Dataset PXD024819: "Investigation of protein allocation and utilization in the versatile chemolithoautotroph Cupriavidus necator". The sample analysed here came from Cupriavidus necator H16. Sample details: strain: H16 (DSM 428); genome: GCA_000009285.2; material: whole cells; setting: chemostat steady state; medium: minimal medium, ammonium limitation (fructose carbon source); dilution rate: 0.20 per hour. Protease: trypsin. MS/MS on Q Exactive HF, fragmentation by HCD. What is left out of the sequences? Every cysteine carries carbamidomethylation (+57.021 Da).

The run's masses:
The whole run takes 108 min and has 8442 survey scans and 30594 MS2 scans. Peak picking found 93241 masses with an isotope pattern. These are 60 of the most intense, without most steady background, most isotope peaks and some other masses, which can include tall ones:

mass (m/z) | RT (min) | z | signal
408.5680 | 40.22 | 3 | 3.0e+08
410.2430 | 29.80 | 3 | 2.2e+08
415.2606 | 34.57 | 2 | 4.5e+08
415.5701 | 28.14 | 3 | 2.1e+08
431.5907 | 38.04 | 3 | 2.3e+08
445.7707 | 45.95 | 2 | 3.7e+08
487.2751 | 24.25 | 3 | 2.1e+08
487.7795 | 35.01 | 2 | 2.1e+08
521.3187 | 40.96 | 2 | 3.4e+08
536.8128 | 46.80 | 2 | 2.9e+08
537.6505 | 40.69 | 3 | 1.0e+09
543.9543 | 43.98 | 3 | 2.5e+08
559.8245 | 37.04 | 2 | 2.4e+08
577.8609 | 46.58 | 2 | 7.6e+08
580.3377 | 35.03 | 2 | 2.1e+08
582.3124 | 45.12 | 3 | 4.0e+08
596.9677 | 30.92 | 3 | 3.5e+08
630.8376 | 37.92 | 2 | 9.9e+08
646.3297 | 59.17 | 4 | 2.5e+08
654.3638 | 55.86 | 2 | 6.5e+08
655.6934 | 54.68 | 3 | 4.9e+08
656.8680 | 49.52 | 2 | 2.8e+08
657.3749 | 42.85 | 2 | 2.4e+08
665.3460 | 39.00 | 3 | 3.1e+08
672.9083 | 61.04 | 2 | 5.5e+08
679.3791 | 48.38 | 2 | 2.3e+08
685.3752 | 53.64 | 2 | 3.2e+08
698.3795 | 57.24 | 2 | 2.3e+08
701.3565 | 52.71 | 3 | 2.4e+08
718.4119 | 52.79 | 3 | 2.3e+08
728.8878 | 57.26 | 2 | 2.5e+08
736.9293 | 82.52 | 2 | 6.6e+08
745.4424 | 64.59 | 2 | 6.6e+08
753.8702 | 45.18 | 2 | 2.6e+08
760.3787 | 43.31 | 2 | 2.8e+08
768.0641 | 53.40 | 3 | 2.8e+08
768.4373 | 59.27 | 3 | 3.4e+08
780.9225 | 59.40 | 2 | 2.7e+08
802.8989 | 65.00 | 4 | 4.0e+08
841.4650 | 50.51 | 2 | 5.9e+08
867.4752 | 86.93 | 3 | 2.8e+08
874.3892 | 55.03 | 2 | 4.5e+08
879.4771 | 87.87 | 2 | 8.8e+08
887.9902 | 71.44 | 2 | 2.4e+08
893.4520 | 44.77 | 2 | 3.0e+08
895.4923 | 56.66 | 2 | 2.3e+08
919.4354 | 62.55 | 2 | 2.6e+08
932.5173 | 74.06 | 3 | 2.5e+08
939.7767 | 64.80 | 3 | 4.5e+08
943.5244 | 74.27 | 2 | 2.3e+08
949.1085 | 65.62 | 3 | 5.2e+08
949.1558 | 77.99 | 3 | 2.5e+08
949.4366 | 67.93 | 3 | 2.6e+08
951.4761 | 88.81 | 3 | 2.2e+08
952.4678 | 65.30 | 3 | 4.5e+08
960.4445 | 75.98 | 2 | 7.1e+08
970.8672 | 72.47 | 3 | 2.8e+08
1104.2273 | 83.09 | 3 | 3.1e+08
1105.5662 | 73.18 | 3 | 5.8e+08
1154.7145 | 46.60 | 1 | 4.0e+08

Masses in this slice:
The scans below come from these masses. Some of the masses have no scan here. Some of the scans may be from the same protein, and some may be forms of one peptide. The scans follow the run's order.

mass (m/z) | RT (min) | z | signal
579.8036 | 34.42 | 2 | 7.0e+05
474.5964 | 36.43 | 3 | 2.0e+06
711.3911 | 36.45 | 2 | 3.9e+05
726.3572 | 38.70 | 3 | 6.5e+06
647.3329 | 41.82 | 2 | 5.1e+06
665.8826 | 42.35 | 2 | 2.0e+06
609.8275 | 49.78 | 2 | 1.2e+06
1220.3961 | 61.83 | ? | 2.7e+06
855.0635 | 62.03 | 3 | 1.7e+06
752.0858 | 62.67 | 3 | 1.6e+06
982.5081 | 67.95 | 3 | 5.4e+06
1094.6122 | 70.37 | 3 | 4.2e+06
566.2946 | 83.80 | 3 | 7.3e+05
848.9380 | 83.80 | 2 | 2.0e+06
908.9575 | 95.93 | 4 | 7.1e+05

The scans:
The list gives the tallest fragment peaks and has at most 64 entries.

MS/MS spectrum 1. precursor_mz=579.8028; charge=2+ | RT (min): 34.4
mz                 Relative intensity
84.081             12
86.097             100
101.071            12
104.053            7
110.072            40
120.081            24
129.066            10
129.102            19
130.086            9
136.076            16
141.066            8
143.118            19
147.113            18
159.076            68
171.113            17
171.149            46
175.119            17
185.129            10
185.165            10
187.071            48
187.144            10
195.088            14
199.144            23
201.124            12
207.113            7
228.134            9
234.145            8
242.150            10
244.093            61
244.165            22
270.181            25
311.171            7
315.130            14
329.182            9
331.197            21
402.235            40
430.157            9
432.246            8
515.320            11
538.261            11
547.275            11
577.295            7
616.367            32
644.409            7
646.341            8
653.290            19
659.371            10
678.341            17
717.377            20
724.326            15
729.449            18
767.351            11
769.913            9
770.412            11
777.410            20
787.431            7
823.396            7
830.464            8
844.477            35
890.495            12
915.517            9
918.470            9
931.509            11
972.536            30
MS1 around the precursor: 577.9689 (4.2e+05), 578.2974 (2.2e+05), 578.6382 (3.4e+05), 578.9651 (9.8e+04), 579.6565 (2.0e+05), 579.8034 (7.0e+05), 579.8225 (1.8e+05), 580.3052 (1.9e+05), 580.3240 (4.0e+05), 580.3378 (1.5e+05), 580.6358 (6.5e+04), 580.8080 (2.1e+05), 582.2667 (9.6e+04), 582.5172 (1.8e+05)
Matches:
- DAGADITLASPK, probability 0.99
What each peak is:
86.10 → immonium L/I
159.08 → a2
244.09 → b3
187.07 → b2
402.24 → y4
844.48 → y8
616.37 → y6
972.54 → y10
244.17 → y2
331.20 → y3
129.10 → y1-H2O
729.45 → y7
147.11 → y1
315.13 → b4
101.07 → AG-CO internal
84.08 → immonium K-NH3
515.32 → y5
185.13 → LA internal
129.07 → AG internal
130.09 → y1-NH3
430.16 → b5
915.52 → y9

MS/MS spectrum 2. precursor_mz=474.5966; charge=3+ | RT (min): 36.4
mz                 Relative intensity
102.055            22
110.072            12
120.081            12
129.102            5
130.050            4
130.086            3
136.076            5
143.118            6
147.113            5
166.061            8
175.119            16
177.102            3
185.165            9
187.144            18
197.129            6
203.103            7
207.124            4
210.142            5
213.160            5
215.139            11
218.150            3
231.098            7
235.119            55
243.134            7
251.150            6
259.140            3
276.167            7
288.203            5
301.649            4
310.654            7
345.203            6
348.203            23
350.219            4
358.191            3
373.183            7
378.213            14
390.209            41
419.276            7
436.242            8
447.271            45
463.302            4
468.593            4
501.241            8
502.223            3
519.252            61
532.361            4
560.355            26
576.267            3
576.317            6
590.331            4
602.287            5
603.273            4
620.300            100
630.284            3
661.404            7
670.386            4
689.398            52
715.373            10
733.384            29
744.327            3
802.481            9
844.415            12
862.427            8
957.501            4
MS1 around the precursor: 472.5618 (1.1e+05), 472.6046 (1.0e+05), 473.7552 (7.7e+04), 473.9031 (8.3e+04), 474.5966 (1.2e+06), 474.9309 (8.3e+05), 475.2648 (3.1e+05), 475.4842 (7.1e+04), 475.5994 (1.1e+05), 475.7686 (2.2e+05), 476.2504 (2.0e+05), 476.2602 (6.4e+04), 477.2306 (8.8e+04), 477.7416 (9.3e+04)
Matches:
- PHLVIELTENTR, probability 0.99
What each peak is:
620.30 → y5
519.25 → y4
235.12 → b2
689.40 → b6
447.27 → b4
390.21 → y3
733.38 → y6
560.36 → b5
348.20 → b3
102.06 → immonium E
187.14 → LT-CO internal
175.12 → y1
844.42 → y7-H2O
110.07 → immonium H
215.14 → LT internal
715.37 → y6-H2O
185.17 → LV-CO internal
802.48 → b7
501.24 → y4-H2O
862.43 → y7
310.65 → y5++
276.17 → y2
203.10 → TE-CO internal
373.18 → y3-NH3
661.40 → a6
419.28 → a4
243.13 → IE internal
231.10 → TE internal
197.13 → LT-H2O internal
345.20 → b6++
251.15 → HL internal
213.16 → LV internal
602.29 → y5-H2O
301.65 → y5-H2O++
350.22 → HLV internal
207.12 → a2
957.50 → y8-H2O
463.30 → HLVI internal
468.59 → precursor-H2O+++
532.36 → a5
603.27 → y5-NH3
358.19 → y6-H2O++
259.14 → y2-NH3
502.22 → y4-NH3

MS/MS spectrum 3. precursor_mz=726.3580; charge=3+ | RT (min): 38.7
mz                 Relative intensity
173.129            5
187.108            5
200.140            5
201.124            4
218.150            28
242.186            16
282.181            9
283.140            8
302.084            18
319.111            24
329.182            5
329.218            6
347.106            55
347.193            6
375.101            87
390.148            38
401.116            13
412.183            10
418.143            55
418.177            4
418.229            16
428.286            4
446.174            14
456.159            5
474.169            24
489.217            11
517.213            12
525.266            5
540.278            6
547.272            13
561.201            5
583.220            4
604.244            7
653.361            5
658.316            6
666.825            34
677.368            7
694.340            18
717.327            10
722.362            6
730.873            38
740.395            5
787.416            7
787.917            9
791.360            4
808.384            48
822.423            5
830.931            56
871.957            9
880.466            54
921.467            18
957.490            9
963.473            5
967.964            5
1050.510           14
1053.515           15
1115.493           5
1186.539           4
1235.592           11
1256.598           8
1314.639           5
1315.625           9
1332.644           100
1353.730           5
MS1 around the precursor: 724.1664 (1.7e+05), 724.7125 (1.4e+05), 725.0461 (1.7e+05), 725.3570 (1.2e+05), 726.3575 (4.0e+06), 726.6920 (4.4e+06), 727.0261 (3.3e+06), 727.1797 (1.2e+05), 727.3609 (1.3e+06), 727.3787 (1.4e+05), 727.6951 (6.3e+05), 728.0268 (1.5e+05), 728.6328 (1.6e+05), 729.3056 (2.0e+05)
Matches:
- QHGRHDLPWQNTRDPYR with an M+1 precursor, probability 0.60
What each peak is:
1332.64 → y10
666.83 → y10++
1235.59 → y9
1315.63 → y10-NH3
658.32 → y10-NH3++
1314.64 → y10-H2O

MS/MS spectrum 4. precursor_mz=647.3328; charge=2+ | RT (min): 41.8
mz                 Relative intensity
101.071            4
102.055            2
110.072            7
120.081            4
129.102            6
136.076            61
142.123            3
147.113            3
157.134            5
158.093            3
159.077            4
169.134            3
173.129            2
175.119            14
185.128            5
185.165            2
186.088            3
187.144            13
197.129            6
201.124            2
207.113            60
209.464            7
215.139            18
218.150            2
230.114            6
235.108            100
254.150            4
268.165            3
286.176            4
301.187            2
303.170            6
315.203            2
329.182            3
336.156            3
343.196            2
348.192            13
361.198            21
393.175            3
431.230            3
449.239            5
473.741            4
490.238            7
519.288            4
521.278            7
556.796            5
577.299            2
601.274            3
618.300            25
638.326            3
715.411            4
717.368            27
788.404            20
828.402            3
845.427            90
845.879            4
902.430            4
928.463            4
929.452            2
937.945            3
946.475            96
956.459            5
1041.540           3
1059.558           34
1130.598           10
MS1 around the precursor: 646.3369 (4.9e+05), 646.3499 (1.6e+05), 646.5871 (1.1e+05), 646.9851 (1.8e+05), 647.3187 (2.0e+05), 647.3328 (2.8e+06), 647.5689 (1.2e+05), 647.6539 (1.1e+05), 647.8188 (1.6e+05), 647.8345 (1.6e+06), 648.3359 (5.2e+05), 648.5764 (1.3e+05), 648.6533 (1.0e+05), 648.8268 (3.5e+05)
Matches:
- YALTGAVQEWR, probability 0.99
What each peak is:
235.11 → b2
946.48 → y8
845.43 → y7
136.08 → immonium Y
207.11 → a2
1059.56 → y9
717.37 → y5
618.30 → y4
361.20 → y2
788.40 → y6
215.14 → LT internal
175.12 → y1
348.19 → b3
187.14 → LT-CO internal
1130.60 → y10
490.24 → y3
521.28 → y9-H2O++
197.13 → LT-H2O internal
230.11 → TGA internal
449.24 → b4
185.13 → AL internal
556.80 → y10-H2O++
157.13 → AL-CO internal
159.08 → TG internal
101.07 → immonium Q
473.74 → y8++
286.18 → ALT internal
928.46 → y8-H2O
431.23 → b4-H2O
638.33 → precursor-H2O++
158.09 → y1-NH3
268.17 → ALT-H2O internal
329.18 → TGAV internal
1041.54 → y9-H2O
828.40 → y7-NH3
601.27 → y4-NH3
343.20 → ALTG internal
929.45 → y8-NH3
102.06 → immonium E
577.30 → b6

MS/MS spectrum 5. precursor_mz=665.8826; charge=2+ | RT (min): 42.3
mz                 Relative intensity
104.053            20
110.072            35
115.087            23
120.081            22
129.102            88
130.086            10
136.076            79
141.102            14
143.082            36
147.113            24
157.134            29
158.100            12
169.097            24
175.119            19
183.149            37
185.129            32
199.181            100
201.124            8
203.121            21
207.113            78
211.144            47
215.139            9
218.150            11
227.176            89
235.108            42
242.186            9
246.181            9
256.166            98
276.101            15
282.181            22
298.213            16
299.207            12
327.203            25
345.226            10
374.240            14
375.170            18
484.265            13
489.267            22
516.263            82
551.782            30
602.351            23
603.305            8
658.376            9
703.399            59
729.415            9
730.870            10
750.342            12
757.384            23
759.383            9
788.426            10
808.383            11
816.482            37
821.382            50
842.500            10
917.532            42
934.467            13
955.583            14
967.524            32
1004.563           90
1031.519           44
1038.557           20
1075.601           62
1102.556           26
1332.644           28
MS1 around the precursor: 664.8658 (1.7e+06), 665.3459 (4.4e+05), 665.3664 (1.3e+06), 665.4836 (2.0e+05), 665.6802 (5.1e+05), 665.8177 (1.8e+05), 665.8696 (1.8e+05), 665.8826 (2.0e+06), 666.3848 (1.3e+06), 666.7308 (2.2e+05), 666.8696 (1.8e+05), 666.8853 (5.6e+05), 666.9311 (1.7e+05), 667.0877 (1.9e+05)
Matches:
- AALASTLTLDQVK, probability 0.99
What each peak is:
256.17 → b3
1004.56 → y9
129.10 → y1-H2O
1075.60 → y10
703.40 → y6
917.53 → y8
816.48 → y7
143.08 → b2
327.20 → b4
147.11 → y1
602.35 → y5
115.09 → a2
489.27 → y4
374.24 → y3
299.21 → a4
842.50 → b9
130.09 → y1-NH3
729.42 → b8
246.18 → y2
Probably co-isolated: LIAPIAM(+15.99)EEGLR, 2+, precursor 664.87. Ions: y1 175.12, b2 227.18, b3 298.21, y3 345.23, y6 750.34, y7 821.38, y8 934.47, y9 1031.52, y10 1102.56

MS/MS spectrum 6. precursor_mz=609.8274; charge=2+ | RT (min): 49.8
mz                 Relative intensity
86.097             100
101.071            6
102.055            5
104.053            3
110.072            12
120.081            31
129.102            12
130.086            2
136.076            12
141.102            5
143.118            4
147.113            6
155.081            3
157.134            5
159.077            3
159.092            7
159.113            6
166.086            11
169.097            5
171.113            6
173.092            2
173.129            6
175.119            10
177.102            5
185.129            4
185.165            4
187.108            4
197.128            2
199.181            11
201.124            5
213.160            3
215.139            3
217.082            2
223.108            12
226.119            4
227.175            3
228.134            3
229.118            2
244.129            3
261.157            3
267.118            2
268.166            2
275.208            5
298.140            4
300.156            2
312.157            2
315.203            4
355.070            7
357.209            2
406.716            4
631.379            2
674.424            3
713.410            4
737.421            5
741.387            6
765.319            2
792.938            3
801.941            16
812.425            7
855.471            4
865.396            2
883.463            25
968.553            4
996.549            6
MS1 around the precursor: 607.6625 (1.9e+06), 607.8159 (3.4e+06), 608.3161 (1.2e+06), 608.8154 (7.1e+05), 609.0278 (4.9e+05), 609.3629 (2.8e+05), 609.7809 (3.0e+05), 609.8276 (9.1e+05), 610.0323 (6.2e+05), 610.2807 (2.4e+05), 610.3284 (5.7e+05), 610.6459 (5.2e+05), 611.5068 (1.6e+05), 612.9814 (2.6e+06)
Matches: no confident match

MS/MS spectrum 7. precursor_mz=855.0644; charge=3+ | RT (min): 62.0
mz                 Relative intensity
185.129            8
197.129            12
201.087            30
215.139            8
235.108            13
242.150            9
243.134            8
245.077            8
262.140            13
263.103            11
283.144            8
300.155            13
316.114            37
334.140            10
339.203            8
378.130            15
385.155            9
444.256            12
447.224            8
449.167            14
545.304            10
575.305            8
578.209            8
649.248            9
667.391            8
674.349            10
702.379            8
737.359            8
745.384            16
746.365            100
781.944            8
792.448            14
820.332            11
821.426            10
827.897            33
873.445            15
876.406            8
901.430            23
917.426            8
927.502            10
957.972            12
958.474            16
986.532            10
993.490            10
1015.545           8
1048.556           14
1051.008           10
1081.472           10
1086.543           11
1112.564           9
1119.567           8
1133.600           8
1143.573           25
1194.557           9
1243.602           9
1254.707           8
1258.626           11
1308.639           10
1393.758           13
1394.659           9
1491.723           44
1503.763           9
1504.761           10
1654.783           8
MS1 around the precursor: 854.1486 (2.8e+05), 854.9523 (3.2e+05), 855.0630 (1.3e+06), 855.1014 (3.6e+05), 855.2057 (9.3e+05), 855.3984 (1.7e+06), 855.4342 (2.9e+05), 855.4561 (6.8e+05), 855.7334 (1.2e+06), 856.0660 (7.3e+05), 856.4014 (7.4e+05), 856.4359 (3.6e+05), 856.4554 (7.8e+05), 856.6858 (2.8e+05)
Matches:
- AEDFDAIFYPGGHGPLWDLAEDK, probability 0.99
What each peak is:
746.37 → y14++
1491.72 → y14
316.11 → b3
827.90 → y15++
201.09 → b2
1143.57 → y10
901.43 → y16++
958.47 → y17++ 13C
378.13 → DFD internal
449.17 → DFDA internal
300.16 → DAI internal
235.11 → DF-CO internal
262.14 → y2
957.97 → y17++
263.10 → DF internal
1086.54 → y9
1051.01 → y19++
993.49 → y18++
334.14 → FDA internal
1394.66 → y13
649.25 → b6
245.08 → ED internal
575.31 → y5
447.22 → FDAI internal
185.13 → AI internal
1654.78 → y15
876.41 → y7
578.21 → b5
737.36 → y14-H2O++
Probably co-isolated: RATVHQVPFLLATQIESYTQFLQAETPTAR, 4+, precursor 854.95. Ions: y4 444.26, y5 545.30, y6 674.35, y7 745.38, b7 792.45, y8 873.45, y9 986.53, y10 1133.60

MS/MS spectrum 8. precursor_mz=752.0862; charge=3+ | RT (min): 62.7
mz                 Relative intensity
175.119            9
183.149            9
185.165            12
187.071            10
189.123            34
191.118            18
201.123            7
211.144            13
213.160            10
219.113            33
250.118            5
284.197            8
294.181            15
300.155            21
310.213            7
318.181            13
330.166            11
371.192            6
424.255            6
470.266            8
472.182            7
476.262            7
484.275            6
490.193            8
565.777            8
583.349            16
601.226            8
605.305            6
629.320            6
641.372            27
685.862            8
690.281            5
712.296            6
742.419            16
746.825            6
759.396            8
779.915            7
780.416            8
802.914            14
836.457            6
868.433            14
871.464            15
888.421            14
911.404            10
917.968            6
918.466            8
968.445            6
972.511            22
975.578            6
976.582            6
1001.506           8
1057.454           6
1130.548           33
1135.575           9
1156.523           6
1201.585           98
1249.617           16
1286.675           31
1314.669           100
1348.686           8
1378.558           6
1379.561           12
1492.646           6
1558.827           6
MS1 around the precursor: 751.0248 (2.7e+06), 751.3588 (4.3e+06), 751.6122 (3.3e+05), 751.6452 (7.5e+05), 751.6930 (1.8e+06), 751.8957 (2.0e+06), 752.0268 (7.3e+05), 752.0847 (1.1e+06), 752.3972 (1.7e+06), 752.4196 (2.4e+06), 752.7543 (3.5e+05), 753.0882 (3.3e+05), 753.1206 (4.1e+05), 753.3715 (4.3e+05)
Matches:
- GEIIAVLPIVNYTETPQAGLR, probability 0.99
What each peak is:
641.37 → y6
972.51 → y9
300.16 → b3
1249.62 → y11
583.35 → b6
742.42 → y7
871.46 → y8
187.07 → b2
1135.58 → y10
175.12 → y1
284.20 → IAV internal
780.42 → y14++ 13C
1348.69 → y12
779.92 → y14++
310.21 → VLP internal
1558.83 → y14
484.28 → b5
424.26 → PIVN internal
836.46 → y15++

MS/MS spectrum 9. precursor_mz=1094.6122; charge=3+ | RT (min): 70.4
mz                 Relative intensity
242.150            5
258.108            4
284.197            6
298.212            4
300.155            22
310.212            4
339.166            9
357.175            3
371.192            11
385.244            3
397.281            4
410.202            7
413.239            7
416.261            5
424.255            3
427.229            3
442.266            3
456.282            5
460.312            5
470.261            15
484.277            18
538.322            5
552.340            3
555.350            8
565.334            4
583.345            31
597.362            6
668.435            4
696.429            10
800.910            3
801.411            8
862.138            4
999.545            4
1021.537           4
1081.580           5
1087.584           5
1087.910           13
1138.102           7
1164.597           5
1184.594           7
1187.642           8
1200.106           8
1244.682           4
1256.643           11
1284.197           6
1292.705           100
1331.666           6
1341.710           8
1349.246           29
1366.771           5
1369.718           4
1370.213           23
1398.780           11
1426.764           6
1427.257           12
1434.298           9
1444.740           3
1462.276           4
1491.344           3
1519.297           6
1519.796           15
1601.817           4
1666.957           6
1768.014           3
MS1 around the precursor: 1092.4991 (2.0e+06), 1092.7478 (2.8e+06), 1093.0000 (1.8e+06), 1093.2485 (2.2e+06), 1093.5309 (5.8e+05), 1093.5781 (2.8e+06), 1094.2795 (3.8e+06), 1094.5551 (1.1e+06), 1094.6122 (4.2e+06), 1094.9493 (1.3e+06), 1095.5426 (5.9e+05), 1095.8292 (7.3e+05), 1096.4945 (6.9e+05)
Matches:
- GEIIAVLPIVNYTETPQAGLRAEAIAESLLK with an M+2 precursor, probability 0.90
What each peak is:
1292.71 → y24++
583.35 → b6
1349.25 → y25++
300.16 → b3
484.28 → b5
1398.78 → y26++
696.43 → b7
1434.30 → y27++
555.35 → a6
1187.64 → y22++
1138.10 → y21++
413.24 → b4
1284.20 → y24-NH3++
1666.96 → y16
284.20 → IAV internal
242.15 → AGL internal
1366.77 → b13-NH3
460.31 → y4
456.28 → a5
999.55 → y19++
668.44 → a7
397.28 → IIAV internal
298.21 → IIA internal
565.33 → b6-H2O
310.21 → VLP internal
424.26 → PIVN internal
385.24 → a4

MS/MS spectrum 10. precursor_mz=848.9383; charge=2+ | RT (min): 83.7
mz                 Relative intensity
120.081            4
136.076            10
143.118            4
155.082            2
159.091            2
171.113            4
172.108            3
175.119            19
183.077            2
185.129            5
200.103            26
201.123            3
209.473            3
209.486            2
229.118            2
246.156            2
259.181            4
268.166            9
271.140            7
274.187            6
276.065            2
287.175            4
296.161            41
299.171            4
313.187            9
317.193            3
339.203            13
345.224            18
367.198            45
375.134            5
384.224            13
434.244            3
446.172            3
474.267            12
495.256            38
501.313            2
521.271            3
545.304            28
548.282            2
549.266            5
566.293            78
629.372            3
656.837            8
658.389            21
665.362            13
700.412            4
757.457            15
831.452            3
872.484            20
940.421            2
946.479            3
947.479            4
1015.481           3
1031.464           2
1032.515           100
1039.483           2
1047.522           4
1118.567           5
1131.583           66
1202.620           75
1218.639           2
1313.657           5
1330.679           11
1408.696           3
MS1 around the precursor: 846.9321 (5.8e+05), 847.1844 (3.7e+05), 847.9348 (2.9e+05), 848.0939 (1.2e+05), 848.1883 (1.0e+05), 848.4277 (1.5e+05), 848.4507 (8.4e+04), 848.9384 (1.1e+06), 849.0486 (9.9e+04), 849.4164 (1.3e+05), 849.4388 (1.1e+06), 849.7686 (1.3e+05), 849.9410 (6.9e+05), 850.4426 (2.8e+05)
Matches:
- (-17.03)-QALAQAVCDVIAEAVR, probability 0.99
What each peak is:
1032.52 → y9
566.29 → b6
1202.62 → y11
1131.58 → y10
367.20 → b4
296.16 → b3
495.26 → b5
545.30 → y5
200.10 → AQ internal
658.39 → y6
872.48 → y8
175.12 → y1
345.22 → y3
757.46 → y7
665.36 → b7
384.22 → ALAQ internal
339.20 → a4
474.27 → y4
1330.68 → y12
268.17 → a3
313.19 → LAQ internal
656.84 → y12-H2O++
271.14 → AQA internal
274.19 → y2
1313.66 → y12-NH3
185.13 → AL internal
549.27 → b6-NH3
375.13 → VCD internal
171.11 → AV internal
299.17 → QAV internal
143.12 → AV-CO internal
446.17 → AVCD internal
172.11 → AQ-CO internal
1015.48 → y9-NH3
155.08 → a2
548.28 → b6-H2O
940.42 → b9
1039.48 → b10
183.08 → b2
276.07 → CD internal

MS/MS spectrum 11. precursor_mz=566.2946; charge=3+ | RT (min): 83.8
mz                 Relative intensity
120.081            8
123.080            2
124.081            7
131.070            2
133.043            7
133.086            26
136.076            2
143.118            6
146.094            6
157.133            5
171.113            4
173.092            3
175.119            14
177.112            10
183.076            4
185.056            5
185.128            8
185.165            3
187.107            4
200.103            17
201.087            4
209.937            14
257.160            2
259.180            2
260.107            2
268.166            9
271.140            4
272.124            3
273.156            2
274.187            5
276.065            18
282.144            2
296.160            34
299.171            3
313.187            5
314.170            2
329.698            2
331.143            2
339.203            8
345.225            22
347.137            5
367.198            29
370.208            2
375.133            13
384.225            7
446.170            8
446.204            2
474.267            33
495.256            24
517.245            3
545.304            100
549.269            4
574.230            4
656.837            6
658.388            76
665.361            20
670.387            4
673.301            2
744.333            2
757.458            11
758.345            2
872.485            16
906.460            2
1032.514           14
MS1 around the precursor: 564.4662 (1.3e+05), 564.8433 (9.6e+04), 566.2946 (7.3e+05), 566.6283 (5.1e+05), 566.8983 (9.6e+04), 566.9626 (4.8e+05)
The same neutral mass as scan 10, in a different charge state and at about the same time. Shared peaks include scan 10's y2, y3, y4, y5, y6, y7, y8 and y9.
Matches:
- (-17.03)-QALAQAVCDVIAEAVR, probability 0.99
What each peak is:
545.30 → y5
658.39 → y6
296.16 → b3
474.27 → y4
367.20 → b4
495.26 → b5
345.23 → y3
665.36 → b7
276.07 → CD internal
200.10 → AQ internal
872.49 → y8
175.12 → y1
1032.51 → y9
375.13 → VCD internal
757.46 → y7
268.17 → a3
446.17 → AVCD internal
185.13 → AL internal
339.20 → a4
133.04 → immonium C(cam)
384.23 → ALAQ internal
143.12 → AV-CO internal
656.84 → y12-H2O++
274.19 → y2
313.19 → LAQ internal
157.13 → AL-CO internal
171.11 → AV internal
271.14 → AQA internal
201.09 → AE internal
183.08 → b2
549.27 → b6-NH3
272.12 → AEA internal
299.17 → QAV internal
173.09 → AE-CO internal
329.70 → y6++
331.14 → AVC internal
257.16 → y2-NH3
273.16 → y5++
314.17 → IAE internal
370.21 → AQAV internal
260.11 → VC internal

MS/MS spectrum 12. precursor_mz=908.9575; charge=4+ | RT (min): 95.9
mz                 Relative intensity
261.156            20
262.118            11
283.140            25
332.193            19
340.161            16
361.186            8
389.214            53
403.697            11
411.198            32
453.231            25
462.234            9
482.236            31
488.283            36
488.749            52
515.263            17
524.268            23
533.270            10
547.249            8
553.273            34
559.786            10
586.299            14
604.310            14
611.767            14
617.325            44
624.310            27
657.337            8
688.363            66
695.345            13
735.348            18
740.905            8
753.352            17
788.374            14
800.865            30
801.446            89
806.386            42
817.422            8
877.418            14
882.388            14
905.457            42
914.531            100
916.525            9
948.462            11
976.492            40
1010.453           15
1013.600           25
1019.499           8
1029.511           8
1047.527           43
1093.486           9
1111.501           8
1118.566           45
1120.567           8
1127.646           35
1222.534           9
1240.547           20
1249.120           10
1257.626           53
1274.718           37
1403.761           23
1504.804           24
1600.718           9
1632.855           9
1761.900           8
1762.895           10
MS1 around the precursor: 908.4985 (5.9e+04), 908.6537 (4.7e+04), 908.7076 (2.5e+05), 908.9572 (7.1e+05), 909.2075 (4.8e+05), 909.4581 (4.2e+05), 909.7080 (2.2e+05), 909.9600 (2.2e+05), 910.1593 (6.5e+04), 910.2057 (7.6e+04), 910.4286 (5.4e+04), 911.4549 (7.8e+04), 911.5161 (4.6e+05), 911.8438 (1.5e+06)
Matches: no confident match

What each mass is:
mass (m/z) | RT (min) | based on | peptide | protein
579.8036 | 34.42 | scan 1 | DAGADITLASPK | Intracellular protease/amidase (Q0JY94)
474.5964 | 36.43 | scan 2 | PHLVIELTENTR | 5-carboxymethyl-2-hydroxymuconate isomerase (Q0K1T4)
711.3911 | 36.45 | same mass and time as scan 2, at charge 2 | PHLVIELTENTR | 5-carboxymethyl-2-hydroxymuconate isomerase (Q0K1T4)
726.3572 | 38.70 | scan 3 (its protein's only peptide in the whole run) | QHGRHDLPWQNTRDPYR with an M+1 precursor (uncertain) | mutY, if the peptide is right (rests on one peptide)
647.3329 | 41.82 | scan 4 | YALTGAVQEWR | Penicillin-binding protein activator LpoB (Q0JZ40)
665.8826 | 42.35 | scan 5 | AALASTLTLDQVK | Intracellular protease/amidase (Q0JY94)
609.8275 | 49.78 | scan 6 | unassigned | -
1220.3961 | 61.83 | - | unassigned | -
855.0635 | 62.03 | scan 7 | AEDFDAIFYPGGHGPLWDLAEDK | Intracellular protease/amidase (Q0JY94)
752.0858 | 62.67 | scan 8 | GEIIAVLPIVNYTETPQAGLR | Penicillin-binding protein activator LpoB (Q0JZ40)
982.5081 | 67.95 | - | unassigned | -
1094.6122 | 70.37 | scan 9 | GEIIAVLPIVNYTETPQAGLRAEAIAESLLK with an M+2 precursor | Penicillin-binding protein activator LpoB (Q0JZ40)
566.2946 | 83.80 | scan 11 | (-17.03)-QALAQAVCDVIAEAVR | 5-carboxymethyl-2-hydroxymuconate isomerase (Q0K1T4)
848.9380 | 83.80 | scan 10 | (-17.03)-QALAQAVCDVIAEAVR | 5-carboxymethyl-2-hydroxymuconate isomerase (Q0K1T4)
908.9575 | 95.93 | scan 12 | unassigned | -

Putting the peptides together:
- Scans 1, 5 and 7: 3 peptides of Intracellular protease/amidase (H16_B2498, Q0JY94). These scans cover residues 36-47 and 78-113 of its 225 residues.
- Scans 2, 10 and 11: 2 peptides of 5-carboxymethyl-2-hydroxymuconate isomerase (H16_B1250, Q0K1T4). These scans cover residues 2-13 and 78-93 of its 122 residues.
- Scans 4, 8 and 9: 3 peptides of Penicillin-binding protein activator LpoB (H16_B2202, Q0JZ40). These scans cover residues 53-83 and 125-135 of its 194 residues.